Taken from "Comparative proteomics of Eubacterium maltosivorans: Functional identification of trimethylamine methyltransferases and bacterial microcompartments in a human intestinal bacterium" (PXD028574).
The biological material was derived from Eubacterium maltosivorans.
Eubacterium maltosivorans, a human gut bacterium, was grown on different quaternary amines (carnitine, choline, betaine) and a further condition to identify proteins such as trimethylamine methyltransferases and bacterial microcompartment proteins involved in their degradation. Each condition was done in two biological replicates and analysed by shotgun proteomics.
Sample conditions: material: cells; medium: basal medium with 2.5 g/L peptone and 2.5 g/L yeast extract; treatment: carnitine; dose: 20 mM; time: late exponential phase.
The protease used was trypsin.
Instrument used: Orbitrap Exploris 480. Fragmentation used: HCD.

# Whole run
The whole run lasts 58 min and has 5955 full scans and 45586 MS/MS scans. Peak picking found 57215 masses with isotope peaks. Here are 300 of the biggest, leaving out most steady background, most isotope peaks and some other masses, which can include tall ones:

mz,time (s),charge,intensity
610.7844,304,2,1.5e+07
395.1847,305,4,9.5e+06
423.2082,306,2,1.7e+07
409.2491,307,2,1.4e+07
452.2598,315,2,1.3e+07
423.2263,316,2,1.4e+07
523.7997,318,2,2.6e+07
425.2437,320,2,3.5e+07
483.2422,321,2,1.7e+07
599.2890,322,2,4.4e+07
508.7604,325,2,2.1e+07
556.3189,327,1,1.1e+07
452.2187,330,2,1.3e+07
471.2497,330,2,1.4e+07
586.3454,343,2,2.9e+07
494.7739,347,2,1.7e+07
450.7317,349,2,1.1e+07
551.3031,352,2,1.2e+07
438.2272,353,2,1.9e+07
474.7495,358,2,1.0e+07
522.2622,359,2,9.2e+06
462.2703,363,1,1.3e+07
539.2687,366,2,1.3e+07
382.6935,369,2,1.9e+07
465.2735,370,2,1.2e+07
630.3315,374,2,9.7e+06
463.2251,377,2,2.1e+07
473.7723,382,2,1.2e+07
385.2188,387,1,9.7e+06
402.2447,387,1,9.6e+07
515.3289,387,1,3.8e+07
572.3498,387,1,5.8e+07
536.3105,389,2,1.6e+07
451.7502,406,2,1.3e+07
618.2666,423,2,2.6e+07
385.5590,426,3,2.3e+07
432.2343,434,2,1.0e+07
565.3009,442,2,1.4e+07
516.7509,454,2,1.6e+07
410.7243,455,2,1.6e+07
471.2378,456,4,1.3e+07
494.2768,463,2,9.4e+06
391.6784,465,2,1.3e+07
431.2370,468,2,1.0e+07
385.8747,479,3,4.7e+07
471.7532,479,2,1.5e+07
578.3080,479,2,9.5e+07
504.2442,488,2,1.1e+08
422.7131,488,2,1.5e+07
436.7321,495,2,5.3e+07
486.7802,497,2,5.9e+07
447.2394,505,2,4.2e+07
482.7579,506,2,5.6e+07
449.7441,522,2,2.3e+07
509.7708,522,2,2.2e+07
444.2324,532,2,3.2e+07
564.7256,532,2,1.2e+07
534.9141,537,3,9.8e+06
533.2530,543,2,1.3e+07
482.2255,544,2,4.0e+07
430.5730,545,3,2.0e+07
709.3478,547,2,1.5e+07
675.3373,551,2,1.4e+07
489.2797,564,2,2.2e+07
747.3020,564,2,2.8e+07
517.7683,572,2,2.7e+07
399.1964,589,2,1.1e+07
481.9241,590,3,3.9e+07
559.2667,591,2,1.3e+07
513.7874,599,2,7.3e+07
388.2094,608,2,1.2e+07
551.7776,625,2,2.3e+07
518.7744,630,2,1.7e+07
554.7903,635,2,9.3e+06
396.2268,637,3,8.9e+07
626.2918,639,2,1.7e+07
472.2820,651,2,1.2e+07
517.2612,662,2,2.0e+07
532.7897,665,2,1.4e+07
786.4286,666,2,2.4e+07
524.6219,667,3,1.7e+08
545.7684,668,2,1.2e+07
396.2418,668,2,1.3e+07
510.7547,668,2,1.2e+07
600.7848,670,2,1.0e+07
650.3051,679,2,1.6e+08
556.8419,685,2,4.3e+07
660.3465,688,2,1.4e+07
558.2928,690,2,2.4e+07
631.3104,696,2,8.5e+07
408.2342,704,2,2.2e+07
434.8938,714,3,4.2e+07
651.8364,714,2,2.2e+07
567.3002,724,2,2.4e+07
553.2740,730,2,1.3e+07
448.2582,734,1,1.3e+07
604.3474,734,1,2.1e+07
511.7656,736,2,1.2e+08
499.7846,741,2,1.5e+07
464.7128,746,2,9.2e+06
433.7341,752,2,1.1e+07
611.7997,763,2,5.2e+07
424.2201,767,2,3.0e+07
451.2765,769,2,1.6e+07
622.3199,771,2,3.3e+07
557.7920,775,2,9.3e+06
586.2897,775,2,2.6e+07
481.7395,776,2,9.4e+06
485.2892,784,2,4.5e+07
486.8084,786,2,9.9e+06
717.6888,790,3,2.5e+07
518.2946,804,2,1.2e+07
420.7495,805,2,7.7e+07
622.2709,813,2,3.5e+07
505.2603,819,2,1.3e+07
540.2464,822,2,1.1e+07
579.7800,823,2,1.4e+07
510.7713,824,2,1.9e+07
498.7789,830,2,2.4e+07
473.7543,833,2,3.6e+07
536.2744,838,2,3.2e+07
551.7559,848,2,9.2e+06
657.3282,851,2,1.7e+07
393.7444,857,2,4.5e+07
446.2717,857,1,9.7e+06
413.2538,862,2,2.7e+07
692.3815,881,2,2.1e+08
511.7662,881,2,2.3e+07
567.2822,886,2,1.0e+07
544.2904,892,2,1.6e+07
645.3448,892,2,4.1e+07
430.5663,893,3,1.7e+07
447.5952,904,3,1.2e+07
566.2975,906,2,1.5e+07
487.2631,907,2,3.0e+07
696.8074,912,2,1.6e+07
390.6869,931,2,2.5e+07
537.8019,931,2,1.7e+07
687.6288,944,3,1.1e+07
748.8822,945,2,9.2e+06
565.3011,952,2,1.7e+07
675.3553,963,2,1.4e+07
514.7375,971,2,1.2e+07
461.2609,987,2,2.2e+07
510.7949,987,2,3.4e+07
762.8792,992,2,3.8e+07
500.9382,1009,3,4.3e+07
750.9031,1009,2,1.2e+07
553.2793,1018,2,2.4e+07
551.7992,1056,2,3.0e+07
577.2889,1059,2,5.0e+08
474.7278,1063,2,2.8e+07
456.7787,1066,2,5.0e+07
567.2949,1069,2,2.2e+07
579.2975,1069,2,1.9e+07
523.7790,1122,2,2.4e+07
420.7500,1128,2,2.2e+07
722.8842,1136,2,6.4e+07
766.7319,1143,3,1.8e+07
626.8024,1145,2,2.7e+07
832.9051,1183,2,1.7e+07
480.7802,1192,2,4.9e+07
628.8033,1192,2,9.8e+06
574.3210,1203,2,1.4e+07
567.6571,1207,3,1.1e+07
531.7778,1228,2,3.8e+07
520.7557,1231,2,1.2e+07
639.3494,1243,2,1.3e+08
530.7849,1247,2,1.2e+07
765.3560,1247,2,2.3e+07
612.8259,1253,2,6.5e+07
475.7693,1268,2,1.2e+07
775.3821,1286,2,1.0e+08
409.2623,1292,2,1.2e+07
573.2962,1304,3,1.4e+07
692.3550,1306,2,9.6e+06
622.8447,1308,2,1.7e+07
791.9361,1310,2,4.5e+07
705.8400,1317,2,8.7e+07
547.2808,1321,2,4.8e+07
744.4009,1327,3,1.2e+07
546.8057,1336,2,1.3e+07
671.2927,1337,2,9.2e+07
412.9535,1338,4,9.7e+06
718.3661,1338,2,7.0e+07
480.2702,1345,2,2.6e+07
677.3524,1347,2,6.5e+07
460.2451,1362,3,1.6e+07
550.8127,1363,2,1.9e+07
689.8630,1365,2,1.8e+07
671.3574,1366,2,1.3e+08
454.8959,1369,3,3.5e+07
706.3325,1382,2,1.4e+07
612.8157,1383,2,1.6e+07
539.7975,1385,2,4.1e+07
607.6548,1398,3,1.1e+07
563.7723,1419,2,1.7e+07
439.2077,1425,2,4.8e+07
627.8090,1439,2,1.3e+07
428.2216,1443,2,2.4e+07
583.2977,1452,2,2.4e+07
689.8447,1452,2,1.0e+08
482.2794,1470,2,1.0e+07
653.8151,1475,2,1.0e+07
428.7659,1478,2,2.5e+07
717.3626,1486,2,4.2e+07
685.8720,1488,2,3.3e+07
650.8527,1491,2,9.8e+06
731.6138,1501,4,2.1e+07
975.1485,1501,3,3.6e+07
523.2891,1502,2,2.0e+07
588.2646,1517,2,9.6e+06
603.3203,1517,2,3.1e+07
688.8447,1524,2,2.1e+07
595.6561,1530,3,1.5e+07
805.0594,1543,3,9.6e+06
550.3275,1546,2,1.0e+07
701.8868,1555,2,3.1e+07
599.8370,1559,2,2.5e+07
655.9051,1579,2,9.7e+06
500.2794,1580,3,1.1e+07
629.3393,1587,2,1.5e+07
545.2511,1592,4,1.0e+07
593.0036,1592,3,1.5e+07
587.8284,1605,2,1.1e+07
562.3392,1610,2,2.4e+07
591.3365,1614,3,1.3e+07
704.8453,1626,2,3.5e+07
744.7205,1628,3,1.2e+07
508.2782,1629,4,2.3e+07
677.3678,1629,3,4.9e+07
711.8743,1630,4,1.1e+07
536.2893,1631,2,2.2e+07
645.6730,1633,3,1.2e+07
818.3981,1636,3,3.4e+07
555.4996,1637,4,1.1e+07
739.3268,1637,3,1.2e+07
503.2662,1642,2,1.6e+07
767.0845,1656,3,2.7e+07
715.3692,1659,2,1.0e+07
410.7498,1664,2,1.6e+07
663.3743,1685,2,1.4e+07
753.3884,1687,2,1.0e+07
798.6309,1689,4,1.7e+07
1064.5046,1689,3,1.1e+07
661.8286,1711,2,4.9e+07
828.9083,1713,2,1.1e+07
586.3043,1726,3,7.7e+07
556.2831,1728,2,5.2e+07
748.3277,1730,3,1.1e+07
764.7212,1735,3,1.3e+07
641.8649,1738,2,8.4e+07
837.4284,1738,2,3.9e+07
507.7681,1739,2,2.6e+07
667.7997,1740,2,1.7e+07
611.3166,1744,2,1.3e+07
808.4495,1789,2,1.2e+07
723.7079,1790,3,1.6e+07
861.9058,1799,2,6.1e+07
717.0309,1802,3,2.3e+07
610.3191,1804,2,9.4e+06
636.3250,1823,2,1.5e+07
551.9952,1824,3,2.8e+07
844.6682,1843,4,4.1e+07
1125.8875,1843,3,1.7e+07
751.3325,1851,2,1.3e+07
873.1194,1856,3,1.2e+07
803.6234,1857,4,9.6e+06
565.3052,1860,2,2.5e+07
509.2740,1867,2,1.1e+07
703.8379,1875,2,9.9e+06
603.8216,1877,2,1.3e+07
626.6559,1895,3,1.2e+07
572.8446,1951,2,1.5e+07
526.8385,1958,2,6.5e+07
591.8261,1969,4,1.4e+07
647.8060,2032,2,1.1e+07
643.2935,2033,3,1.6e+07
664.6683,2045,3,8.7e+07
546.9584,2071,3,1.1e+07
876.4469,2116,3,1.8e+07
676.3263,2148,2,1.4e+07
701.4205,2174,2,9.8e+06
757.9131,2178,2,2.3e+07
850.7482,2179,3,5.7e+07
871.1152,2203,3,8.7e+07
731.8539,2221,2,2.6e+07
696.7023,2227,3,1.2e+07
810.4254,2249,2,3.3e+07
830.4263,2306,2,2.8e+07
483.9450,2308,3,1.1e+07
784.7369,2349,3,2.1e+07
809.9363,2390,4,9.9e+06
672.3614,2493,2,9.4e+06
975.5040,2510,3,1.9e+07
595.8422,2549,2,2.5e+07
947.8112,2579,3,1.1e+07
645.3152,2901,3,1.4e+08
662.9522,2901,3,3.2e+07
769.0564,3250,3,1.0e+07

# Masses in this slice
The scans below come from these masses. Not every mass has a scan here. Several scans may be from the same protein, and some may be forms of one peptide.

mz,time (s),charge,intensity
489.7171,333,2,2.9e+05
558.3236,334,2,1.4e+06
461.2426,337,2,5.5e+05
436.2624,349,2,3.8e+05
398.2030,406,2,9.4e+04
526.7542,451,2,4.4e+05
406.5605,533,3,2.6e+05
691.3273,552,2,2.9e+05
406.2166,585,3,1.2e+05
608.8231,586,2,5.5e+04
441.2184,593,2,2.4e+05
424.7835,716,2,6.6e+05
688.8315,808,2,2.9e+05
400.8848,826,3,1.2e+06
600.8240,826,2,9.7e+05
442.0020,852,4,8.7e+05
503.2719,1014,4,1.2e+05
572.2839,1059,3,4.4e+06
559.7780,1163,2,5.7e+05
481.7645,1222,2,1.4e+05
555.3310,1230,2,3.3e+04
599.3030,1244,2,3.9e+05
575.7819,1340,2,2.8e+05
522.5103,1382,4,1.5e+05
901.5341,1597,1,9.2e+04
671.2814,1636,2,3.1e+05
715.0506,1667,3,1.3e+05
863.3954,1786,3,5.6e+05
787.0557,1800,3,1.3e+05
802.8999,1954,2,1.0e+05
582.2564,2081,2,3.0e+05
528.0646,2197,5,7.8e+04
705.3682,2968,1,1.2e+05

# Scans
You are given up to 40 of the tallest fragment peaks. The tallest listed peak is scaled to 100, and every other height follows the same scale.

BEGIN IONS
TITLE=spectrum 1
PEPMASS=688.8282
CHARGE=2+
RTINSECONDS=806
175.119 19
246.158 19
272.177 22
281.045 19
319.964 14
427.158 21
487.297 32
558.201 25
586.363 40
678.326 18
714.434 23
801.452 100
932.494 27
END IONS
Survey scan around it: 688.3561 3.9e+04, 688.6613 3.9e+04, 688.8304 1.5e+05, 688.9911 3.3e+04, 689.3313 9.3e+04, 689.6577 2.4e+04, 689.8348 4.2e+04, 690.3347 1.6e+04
Explained peaks:
175.119 → y1
246.158 → y2
427.158 → b4-H2O
487.297 → y4
558.201 → b5-H2O
586.363 → y5
714.434 → y6
801.452 → y7
932.494 → y8
Best match: ESNNMSQVQLAR
Assignment confidence: 90%

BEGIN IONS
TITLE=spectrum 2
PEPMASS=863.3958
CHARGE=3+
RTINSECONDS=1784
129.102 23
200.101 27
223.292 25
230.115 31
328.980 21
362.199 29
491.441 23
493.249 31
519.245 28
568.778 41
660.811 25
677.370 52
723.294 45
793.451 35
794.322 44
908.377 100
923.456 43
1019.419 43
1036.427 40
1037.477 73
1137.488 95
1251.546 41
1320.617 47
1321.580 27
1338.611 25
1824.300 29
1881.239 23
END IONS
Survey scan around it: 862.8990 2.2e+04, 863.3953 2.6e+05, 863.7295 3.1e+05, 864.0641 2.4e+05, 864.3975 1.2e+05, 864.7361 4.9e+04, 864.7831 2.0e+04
Explained peaks:
129.102 → y1-H2O
200.101 → b2
230.115 → TQ internal
362.199 → y3
493.249 → y4
519.245 → b9²⁺
568.778 → b10²⁺
660.811 → b12-H2O²⁺
677.370 → b6
723.294 → y6
794.322 → y7
908.377 → y8
923.456 → b8
1019.419 → y9-NH3
1036.427 → y9
1037.477 → b9
1137.488 → y10
1320.617 → b12-H2O
1321.580 → b12-NH3
1338.611 → b12
Best match: AQIHNIMDNVDSITQNADDMTNK
Assignment confidence: 99%

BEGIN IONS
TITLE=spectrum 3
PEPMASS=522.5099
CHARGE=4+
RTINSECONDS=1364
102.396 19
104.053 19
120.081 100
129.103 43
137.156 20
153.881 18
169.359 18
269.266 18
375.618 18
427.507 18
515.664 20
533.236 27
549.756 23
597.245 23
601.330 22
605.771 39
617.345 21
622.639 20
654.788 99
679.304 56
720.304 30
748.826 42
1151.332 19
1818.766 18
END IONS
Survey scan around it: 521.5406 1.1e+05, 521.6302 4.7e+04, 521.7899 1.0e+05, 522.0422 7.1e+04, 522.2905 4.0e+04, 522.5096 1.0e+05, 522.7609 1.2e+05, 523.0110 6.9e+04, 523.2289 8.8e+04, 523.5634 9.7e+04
Explained peaks:
120.081 → F immonium
601.330 → y5
605.771 → y10²⁺
617.345 → b6
679.304 → y11²⁺
Best match: VKGQGFLFNNDHEHFAAR
Assignment confidence: 60%

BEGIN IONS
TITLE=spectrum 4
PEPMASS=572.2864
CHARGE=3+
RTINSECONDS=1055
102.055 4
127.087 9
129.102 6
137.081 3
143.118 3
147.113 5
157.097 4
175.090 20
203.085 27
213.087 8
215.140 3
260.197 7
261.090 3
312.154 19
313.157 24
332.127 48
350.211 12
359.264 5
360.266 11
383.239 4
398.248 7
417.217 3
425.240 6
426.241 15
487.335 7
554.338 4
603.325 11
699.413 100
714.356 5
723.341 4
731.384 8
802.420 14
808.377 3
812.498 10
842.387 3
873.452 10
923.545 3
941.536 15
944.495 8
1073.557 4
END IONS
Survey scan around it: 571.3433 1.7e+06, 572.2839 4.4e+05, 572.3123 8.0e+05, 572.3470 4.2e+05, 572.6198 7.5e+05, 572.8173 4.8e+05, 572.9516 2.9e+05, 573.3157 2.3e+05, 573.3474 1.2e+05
Explained peaks:
102.055 → E immonium
129.102 → a2
147.113 → y1
157.097 → b2
383.239 → y3
603.325 → y5
714.356 → y6-NH3
723.341 → y13²⁺
731.384 → y6
802.420 → y7
842.387 → b8
873.452 → y8
944.495 → y9
Best match: VGLNEEEAAAQGYHVK
Assignment confidence: 99%
Likely also present: AMEIPDAIRK [z=2] - b2 203.085, b3 332.127, y4 487.335, y6 699.413, y7 812.498, y8 941.536

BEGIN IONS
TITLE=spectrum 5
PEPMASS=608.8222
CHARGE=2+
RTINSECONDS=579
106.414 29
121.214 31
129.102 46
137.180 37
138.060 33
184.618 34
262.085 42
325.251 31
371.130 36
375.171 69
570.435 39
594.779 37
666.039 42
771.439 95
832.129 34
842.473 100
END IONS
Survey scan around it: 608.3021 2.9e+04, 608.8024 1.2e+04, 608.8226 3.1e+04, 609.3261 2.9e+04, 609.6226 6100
Explained peaks:
262.085 → b2
375.171 → b3
771.439 → y6
842.473 → y7
Best match: M[Oxidation]NIAPEEIKR
Assignment confidence: 90%

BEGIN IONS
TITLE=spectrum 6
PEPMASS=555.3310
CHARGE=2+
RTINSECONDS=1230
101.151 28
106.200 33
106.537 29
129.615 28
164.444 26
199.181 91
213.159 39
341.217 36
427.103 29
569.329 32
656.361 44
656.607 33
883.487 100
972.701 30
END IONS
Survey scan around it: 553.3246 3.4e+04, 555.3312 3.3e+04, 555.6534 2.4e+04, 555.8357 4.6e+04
Explained peaks:
199.181 → a2
341.217 → b3
569.329 → y5
656.361 → y6
883.487 → y8
Best match: LINISPEPVK
Assignment confidence: 90%

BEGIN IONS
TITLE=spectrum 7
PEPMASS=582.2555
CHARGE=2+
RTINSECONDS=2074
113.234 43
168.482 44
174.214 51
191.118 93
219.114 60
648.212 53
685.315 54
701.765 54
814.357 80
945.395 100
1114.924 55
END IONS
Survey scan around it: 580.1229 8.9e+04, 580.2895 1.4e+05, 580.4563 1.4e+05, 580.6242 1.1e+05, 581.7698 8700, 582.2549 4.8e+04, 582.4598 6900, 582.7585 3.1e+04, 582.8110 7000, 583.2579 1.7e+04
Explained peaks:
191.118 → a2
219.114 → b2
685.315 → y5
814.357 → y6
945.395 → y7
Best match: AFMEMFMTR
Assignment confidence: 90%

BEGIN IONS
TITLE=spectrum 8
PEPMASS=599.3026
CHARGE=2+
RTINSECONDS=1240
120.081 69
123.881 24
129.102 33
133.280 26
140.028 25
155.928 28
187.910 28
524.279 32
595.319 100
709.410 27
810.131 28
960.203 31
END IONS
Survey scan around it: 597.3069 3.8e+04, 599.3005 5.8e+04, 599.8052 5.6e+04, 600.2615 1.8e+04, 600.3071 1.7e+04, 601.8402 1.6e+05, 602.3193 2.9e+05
Explained peaks:
120.081 → F immonium
524.279 → y4
595.319 → y5
Best match: FGNGNIAFTTR
Assignment confidence: 60%

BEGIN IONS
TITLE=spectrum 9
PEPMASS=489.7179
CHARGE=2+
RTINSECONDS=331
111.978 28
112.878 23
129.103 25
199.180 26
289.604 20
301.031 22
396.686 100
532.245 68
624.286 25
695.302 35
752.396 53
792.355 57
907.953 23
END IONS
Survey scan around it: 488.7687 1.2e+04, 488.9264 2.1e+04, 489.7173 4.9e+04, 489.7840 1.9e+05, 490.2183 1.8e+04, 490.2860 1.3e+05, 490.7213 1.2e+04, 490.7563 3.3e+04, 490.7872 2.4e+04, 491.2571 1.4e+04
Explained peaks:
396.686 → y6²⁺
532.245 → y4
695.302 → y5
792.355 → y6
Best match: ADPYDNQR
Assignment confidence: 90%

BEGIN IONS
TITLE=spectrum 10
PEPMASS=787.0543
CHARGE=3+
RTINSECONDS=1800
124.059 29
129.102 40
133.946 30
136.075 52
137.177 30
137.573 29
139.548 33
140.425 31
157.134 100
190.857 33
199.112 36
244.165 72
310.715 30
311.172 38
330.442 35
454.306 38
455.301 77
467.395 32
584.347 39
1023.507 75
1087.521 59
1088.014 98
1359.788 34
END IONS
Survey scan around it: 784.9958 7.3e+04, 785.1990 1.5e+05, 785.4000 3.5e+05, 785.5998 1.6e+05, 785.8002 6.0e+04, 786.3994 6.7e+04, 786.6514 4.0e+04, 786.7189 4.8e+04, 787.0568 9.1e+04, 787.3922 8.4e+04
Explained peaks: none
Best match: none found

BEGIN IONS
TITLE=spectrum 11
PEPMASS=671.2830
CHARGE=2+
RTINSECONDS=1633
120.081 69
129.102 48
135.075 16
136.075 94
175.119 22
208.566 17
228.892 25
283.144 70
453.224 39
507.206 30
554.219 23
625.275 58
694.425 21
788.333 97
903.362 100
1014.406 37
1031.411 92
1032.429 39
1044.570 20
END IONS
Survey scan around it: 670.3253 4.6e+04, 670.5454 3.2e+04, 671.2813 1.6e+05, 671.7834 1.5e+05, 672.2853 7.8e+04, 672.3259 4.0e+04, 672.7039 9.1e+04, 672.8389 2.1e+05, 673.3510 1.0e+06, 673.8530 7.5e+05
Explained peaks:
120.081 → F immonium
136.075 → Y immonium
175.119 → y1
283.144 → a2
453.224 → y3
507.206 → y8-H2O²⁺
554.219 → b4
625.275 → y5
788.333 → y6
903.362 → y7
1014.406 → y8-NH3
1031.411 → y8
Best match: FYQDYGDFMR
Assignment confidence: 99%

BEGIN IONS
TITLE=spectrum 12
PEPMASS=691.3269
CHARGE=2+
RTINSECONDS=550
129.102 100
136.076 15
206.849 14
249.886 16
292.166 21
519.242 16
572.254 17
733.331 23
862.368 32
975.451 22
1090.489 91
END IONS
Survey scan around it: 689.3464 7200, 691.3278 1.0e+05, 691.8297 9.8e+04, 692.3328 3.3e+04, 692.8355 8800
Explained peaks:
129.102 → y1-H2O
136.076 → Y immonium
292.166 → b2
519.242 → y4
733.331 → y6
862.368 → y7
975.451 → y8
1090.489 → y9
Best match: YKDIEVDEDQK
Assignment confidence: 99%

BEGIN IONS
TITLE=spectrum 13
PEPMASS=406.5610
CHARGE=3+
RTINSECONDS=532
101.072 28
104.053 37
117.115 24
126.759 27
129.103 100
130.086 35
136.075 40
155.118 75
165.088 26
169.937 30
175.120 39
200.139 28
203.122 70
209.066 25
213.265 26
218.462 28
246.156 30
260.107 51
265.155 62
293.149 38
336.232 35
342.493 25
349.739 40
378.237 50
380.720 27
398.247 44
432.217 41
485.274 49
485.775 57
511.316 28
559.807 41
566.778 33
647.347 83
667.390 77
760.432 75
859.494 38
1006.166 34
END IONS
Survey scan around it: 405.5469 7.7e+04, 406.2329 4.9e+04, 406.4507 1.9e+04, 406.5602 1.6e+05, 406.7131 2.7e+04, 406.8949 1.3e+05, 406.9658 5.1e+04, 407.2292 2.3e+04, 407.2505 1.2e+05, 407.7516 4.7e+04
Explained peaks:
101.072 → Q immonium
104.053 → M immonium
175.120 → y1
203.122 → a2
246.156 → y2
380.720 → y7²⁺
432.217 → y4
485.274 → y9-H2O²⁺
485.775 → y9-NH3²⁺
559.807 → y10²⁺
647.347 → y6
760.432 → y7
859.494 → y8
Best match: VMQVISKGEAR
Assignment confidence: 99%

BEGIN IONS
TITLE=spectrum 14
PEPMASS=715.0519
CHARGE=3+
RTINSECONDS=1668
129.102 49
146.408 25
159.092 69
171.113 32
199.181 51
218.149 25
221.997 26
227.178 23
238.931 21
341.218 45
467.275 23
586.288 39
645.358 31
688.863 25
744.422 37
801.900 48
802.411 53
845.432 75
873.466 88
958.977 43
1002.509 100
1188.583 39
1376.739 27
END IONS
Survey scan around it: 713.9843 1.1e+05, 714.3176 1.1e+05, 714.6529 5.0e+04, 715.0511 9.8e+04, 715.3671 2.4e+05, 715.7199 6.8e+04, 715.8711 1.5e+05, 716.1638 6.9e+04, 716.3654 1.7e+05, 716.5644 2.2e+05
Explained peaks:
199.181 → a2
227.178 → b2
341.218 → b3
688.863 → y12²⁺
801.900 → y14²⁺
845.432 → y15²⁺
958.977 → y17²⁺
1376.739 → y12
Best match: LINISPEPVKIADETYGQR
Assignment confidence: 90%
Likely also present: LGAWEEVNDVVAK [z=2] - b2 171.113, y2 218.149, y6 645.358, y7 744.422, y8 873.466, y9 1002.509, y10 1188.583

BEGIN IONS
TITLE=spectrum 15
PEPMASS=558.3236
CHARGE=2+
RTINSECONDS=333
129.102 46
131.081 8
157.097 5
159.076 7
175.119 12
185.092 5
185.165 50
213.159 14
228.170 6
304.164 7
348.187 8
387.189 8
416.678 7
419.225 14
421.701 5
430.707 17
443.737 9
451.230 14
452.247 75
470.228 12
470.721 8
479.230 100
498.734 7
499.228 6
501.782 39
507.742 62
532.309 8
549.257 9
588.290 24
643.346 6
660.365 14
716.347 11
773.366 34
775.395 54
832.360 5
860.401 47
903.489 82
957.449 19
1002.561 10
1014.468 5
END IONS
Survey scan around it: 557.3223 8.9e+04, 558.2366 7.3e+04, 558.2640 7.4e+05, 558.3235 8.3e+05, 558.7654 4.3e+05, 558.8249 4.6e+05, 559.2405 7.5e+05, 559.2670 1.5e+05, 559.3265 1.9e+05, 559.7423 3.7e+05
Explained peaks:
129.102 → y1-H2O
185.165 → a2
213.159 → b2
228.170 → VK internal
348.187 → y4
419.225 → y5
443.737 → y9-NH3²⁺
452.247 → y9²⁺
501.782 → y10²⁺
532.309 → y6
643.346 → y7-NH3
660.365 → y7
775.395 → y8
903.489 → y9
1002.561 → y10
Best match: IVKDQLAGSGK
Assignment confidence: 99%
Likely also present: TGPSGQHFER [z=2] - b2 159.076, y1 175.119, y2 304.164, y3 451.230, y4 588.290, y5 716.347, y6 773.366, y7 860.401, y8 957.449, y9 1014.468

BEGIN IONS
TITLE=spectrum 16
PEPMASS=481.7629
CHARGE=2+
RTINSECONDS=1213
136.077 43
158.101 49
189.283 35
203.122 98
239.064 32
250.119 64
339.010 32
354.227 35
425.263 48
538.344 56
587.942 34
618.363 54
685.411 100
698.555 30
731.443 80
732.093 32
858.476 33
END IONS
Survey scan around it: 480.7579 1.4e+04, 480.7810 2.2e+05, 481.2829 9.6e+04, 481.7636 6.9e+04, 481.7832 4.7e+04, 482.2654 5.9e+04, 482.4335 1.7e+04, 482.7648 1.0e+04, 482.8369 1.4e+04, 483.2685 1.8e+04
Explained peaks:
136.077 → Y immonium
250.119 → a2
425.263 → y3
538.344 → y4
685.411 → y5
Best match: NYFIHIR
Assignment confidence: 98%

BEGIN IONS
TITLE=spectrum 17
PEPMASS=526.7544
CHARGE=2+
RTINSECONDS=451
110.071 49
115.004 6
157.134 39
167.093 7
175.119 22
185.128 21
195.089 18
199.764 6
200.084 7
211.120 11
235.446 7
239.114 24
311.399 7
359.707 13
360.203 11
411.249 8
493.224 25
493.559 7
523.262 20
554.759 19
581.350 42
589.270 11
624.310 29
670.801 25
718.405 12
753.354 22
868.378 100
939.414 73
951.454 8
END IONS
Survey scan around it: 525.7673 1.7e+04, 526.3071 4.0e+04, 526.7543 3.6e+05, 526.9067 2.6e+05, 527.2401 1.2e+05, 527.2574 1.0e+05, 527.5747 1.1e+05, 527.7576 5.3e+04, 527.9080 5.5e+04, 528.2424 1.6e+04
Explained peaks:
157.134 → a2
175.119 → y1
185.128 → b2
360.203 → y3
523.262 → y4
624.310 → y5
753.354 → y6
868.378 → y7
939.414 → y8
Best match: IADETYGQR
Assignment confidence: 99%

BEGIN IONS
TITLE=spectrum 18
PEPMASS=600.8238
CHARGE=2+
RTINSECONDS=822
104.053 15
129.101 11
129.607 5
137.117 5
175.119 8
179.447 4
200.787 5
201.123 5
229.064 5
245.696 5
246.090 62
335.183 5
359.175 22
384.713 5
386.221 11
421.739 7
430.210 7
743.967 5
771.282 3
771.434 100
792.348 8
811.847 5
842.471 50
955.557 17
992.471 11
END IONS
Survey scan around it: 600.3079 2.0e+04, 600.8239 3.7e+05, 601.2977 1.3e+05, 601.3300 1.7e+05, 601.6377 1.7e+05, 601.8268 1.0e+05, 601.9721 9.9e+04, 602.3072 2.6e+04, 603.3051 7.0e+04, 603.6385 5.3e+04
Relative to scan 5, this peptide measures about 16.00 Da lighter. The peaks in common include scan 5's y6 and y7. Moved by the same mass: that scan's b2 to 246.090, b3 to 359.175.
Explained peaks:
104.053 → M immonium
175.119 → y1
229.064 → b2-NH3
246.090 → b2
359.175 → b3
386.221 → y6²⁺
421.739 → y7²⁺
430.210 → b4
771.434 → y6
842.471 → y7
955.557 → y8
Best match: MNIAPEEIKR
Assignment confidence: 90%

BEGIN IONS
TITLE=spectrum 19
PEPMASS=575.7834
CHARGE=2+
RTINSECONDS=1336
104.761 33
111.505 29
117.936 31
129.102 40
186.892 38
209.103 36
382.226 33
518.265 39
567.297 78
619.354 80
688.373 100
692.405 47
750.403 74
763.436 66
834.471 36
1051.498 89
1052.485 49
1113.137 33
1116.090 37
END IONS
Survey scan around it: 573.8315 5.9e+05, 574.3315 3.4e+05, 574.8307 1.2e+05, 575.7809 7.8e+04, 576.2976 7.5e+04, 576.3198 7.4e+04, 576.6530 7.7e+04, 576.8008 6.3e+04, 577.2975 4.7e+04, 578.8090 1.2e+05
Explained peaks:
129.102 → a2
619.354 → y5
750.403 → y6
1051.498 → y9
Best match: VGDEMFISPR
Assignment confidence: 90%

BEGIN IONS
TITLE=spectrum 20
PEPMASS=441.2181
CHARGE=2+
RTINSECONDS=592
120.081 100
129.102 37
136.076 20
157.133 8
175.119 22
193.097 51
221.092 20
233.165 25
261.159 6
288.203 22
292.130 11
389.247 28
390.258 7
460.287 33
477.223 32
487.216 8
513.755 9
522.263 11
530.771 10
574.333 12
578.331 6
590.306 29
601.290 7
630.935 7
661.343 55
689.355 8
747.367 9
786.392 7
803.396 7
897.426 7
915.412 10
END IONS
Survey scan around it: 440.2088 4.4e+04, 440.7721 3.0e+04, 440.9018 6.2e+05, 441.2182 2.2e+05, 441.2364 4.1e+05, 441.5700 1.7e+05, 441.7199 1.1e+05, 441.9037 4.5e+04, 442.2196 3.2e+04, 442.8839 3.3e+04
Explained peaks:
136.076 → Y immonium
175.119 → y1
193.097 → a2
221.092 → b2
292.130 → b3
477.223 → y3
590.306 → y4
661.343 → y5
Best match: GYAIQC[Propionamide]R
Assignment confidence: 65%

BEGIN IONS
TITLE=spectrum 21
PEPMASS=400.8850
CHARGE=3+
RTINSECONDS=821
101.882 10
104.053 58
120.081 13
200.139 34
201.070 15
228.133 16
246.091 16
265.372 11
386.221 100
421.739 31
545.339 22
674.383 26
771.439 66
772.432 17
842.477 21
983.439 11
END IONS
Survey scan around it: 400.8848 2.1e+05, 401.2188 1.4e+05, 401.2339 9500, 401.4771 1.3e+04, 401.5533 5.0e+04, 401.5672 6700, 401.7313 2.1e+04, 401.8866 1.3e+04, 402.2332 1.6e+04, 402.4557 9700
The same neutral mass as scan 18, in a different charge state and at about the same time. Shared peaks include that scan's b2, y6, y6²⁺, y7 and y7²⁺.
Explained peaks:
104.053 → M immonium
200.139 → y3-NH3²⁺
228.133 → NI internal
246.091 → b2
386.221 → y6²⁺
421.739 → y7²⁺
545.339 → y4
674.383 → y5
771.439 → y6
842.477 → y7
Best match: MNIAPEEIKR
Assignment confidence: 99%

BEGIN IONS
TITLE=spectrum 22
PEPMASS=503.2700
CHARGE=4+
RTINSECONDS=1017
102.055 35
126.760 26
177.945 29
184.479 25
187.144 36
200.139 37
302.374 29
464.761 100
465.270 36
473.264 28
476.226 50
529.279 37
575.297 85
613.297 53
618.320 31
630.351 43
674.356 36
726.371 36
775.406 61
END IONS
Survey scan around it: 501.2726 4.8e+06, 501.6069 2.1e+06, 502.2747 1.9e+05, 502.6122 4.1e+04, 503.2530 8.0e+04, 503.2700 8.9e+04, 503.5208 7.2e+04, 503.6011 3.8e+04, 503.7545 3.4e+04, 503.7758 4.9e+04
Explained peaks:
102.055 → E immonium
464.761 → y9²⁺
529.279 → y10²⁺
613.297 → b6
630.351 → y5
726.371 → b7
Best match: KPNTDGLNLEAAGVEKTPR
Assignment confidence: 90%

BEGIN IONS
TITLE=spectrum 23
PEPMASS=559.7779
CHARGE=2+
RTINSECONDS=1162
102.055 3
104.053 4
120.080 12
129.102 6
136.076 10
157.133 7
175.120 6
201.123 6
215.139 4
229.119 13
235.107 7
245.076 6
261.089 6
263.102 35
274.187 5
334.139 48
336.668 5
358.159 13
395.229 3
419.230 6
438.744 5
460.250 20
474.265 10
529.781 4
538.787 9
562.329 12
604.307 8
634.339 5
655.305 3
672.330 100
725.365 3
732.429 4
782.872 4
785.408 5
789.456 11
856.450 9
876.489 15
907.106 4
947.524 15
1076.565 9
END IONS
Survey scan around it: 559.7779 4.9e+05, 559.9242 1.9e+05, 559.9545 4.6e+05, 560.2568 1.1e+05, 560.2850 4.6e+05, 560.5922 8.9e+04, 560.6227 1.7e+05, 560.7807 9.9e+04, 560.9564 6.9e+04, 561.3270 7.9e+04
Explained peaks:
102.055 → E immonium
120.080 → F immonium
175.120 → y1
235.107 → a2
263.102 → b2
274.187 → y2
334.139 → b3
336.668 → y6²⁺
460.250 → y4
655.305 → y6-NH3
672.330 → y6
785.408 → y7
856.450 → y8
Best match: FDAIPDGEVR
Assignment confidence: 99%
Likely also present: LDELMEASGGIGTTKR [z=3] - b2 229.119, b3 358.159, y5 562.329, y7 732.429, y8 789.456, y9 876.489, y10 947.524, y11 1076.565

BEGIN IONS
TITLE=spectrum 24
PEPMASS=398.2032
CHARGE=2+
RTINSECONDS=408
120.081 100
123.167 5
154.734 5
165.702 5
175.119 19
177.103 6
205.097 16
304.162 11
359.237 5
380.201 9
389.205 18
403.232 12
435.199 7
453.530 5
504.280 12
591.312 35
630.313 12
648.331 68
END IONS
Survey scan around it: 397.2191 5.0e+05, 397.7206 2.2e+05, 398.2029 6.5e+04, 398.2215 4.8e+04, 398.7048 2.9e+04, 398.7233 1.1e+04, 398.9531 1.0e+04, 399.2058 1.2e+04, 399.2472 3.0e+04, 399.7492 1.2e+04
Explained peaks:
120.081 → F immonium
175.119 → y1
177.103 → a2
205.097 → b2
304.162 → y2
403.232 → y3
504.280 → y4
591.312 → y5
648.331 → y6
Best match: FGSTVER
Assignment confidence: 99%

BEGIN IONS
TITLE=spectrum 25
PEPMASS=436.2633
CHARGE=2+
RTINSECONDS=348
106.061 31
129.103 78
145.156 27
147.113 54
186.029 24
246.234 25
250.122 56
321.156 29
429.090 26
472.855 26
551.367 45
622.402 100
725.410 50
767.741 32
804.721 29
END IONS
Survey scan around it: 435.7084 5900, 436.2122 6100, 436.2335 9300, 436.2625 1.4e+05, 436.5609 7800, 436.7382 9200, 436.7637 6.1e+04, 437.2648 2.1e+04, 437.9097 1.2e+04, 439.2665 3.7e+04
Explained peaks:
129.103 → y1-H2O
147.113 → y1
250.122 → y2
321.156 → y3
551.367 → b5
622.402 → b6
725.410 → b7
Best match: VRPVVACK
Assignment confidence: 90%

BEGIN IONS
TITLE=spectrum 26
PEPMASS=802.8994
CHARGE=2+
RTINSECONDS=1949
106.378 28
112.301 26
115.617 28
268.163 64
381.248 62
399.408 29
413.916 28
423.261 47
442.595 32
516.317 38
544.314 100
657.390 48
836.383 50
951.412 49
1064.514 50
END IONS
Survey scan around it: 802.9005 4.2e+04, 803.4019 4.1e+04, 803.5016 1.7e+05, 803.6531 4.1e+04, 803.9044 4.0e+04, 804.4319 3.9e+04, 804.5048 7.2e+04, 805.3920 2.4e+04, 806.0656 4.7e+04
Explained peaks:
836.383 → y8
951.412 → y9
1064.514 → y10
Best match: QLDALLDGMSDTGIR
Assignment confidence: 60%

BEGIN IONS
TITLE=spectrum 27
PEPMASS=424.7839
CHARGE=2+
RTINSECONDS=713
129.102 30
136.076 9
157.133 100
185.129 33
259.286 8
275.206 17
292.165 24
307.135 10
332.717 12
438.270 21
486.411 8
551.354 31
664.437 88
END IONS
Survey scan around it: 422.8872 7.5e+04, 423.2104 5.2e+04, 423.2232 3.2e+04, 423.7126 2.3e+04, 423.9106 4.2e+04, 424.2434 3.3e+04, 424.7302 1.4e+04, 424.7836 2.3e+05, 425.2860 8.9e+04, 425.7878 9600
Explained peaks:
129.102 → y1-H2O
136.076 → Y immonium
157.133 → a2
185.129 → b2
275.206 → y2
292.165 → YK internal
332.717 → y5²⁺
438.270 → y3
551.354 → y4
664.437 → y5
Best match: AILLYKK
Assignment confidence: 98%

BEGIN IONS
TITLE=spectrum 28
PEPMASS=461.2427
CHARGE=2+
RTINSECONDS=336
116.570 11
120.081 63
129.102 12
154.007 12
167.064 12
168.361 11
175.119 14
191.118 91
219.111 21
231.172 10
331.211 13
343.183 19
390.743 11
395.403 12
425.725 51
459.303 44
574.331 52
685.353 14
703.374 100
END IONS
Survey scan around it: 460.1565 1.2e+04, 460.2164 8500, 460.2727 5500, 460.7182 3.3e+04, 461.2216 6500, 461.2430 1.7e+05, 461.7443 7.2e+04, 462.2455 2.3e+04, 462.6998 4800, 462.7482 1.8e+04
Explained peaks:
120.081 → F immonium
175.119 → y1
191.118 → a2
219.111 → b2
331.211 → y3
343.183 → y6-H2O²⁺
425.725 → y7²⁺
459.303 → y4
574.331 → y5
703.374 → y6
Best match: AFEDKGVR
Assignment confidence: 99%

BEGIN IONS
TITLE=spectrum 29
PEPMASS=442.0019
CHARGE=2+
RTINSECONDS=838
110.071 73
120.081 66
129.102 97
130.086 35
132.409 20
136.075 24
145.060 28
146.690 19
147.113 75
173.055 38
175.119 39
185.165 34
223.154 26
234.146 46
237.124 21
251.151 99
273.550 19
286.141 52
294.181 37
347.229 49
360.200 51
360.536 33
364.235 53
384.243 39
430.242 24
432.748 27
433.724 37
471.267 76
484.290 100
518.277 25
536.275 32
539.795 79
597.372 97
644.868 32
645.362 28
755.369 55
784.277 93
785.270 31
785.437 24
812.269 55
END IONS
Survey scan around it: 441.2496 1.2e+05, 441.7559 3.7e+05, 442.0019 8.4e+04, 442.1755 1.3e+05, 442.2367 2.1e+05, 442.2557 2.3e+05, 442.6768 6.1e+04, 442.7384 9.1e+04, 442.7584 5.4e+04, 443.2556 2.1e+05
Explained peaks: none
Best match: no confident match

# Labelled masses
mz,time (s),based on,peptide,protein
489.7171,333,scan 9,ADPYDNQR,Transglutaminase (A0A4P9C6Z5)
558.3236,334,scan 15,IVKDQLAGSGK,Pyridine nucleotide-disulfide oxidoreductase (A0A4P9C7M9)
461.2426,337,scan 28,AFEDKGVR,Pyridine nucleotide-disulfide oxidoreductase (A0A4P9C7M9)
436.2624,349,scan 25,VRPVVACK,(4Fe-4S)-binding protein (A0A4P9CB53)
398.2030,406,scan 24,FGSTVER,(4Fe-4S)-binding protein (A0A4P9CB53)
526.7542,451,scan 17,IADETYGQR,Transglutaminase (A0A4P9C6Z5)
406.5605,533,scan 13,VMQVISKGEAR,DUF948 domain-containing protein (A0A4P9CDC9)
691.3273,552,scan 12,YKDIEVDEDQK,Transglutaminase (A0A4P9C6Z5)
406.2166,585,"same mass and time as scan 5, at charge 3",M[Oxidation]NIAPEEIKR,(4Fe-4S)-binding protein (A0A4P9CB53)
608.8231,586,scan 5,M[Oxidation]NIAPEEIKR,(4Fe-4S)-binding protein (A0A4P9CB53)
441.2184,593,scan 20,GYAIQC[Propionamide]R (uncertain),"Pyruvate carboxylase (A0A4V1GMD1), if the peptide is right"
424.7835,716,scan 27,AILLYKK,(4Fe-4S)-binding protein (A0A4P9CB53)
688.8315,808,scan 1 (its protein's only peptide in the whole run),ESNNMSQVQLAR,XRE family transcriptional regulator (A0A4P9C4H0) (rests on one peptide)
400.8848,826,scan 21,MNIAPEEIKR,(4Fe-4S)-binding protein (A0A4P9CB53)
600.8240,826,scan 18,MNIAPEEIKR,(4Fe-4S)-binding protein (A0A4P9CB53)
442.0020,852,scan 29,no label,-
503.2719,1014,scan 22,KPNTDGLNLEAAGVEKTPR,Pyridine nucleotide-disulfide oxidoreductase (A0A4P9C7M9)
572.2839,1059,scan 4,VGLNEEEAAAQGYHVK,Pyridine nucleotide-disulfide oxidoreductase (A0A4P9C7M9)
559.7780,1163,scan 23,FDAIPDGEVR,(4Fe-4S)-binding protein (A0A4P9CB53)
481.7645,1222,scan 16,NYFIHIR,Transglutaminase (A0A4P9C6Z5)
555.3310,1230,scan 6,LINISPEPVK,Transglutaminase (A0A4P9C6Z5)
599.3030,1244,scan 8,FGNGNIAFTTR (uncertain),"(4Fe-4S)-binding protein (A0A4P9CB53), if the peptide is right"
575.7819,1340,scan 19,VGDEMFISPR,XRE family transcriptional regulator (A0A4P9C6L6)
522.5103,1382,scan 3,VKGQGFLFNNDHEHFAAR (uncertain),"(4Fe-4S)-binding protein (A0A4P9CB53), if the peptide is right"
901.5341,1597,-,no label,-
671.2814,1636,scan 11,FYQDYGDFMR,Pyruvate carboxylase (A0A4V1GMD1)
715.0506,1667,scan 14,LINISPEPVKIADETYGQR,Transglutaminase (A0A4P9C6Z5)
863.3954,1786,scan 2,AQIHNIMDNVDSITQNADDMTNK,DUF948 domain-containing protein (A0A4P9CDC9)
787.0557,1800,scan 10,no label,-
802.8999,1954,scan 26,QLDALLDGMSDTGIR (uncertain),"XRE family transcriptional regulator (A0A4P9C6L6), if the peptide is right"
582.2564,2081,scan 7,AFMEMFMTR,Nucleoside hydrolase (A0A4P9C732)
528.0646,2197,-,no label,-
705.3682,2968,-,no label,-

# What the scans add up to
- Scans 2 and 13: 2 peptides of DUF948 domain-containing protein (CPZ25_016920, A0A4P9CDC9). These scans cover residues 50-72 and 105-115 of its 127 residues.
- Scans 4, 15, 22 and 28: 4 peptides of Pyridine nucleotide-disulfide oxidoreductase (CPZ25_009030, A0A4P9C7M9). These scans cover residues 220-227, 269-287, 325-335 and 356-371 of its 454 residues.
- Scans 5, 18, 21, 23, 24, 25 and 27: 5 peptides of (4Fe-4S)-binding protein (CPZ25_012140, A0A4P9CB53). These scans cover residues 1-10, 95-102, 214-223, 258-264 and 272-278 of its 311 residues. Scans 3 and 8 may belong here too.
- Scans 6, 9, 12, 14, 16 and 17: 6 peptides of Transglutaminase (CPZ25_007980, A0A4P9C6Z5). These scans cover residues 119-129, 153-159, 193-211 and 419-426 of its 454 residues.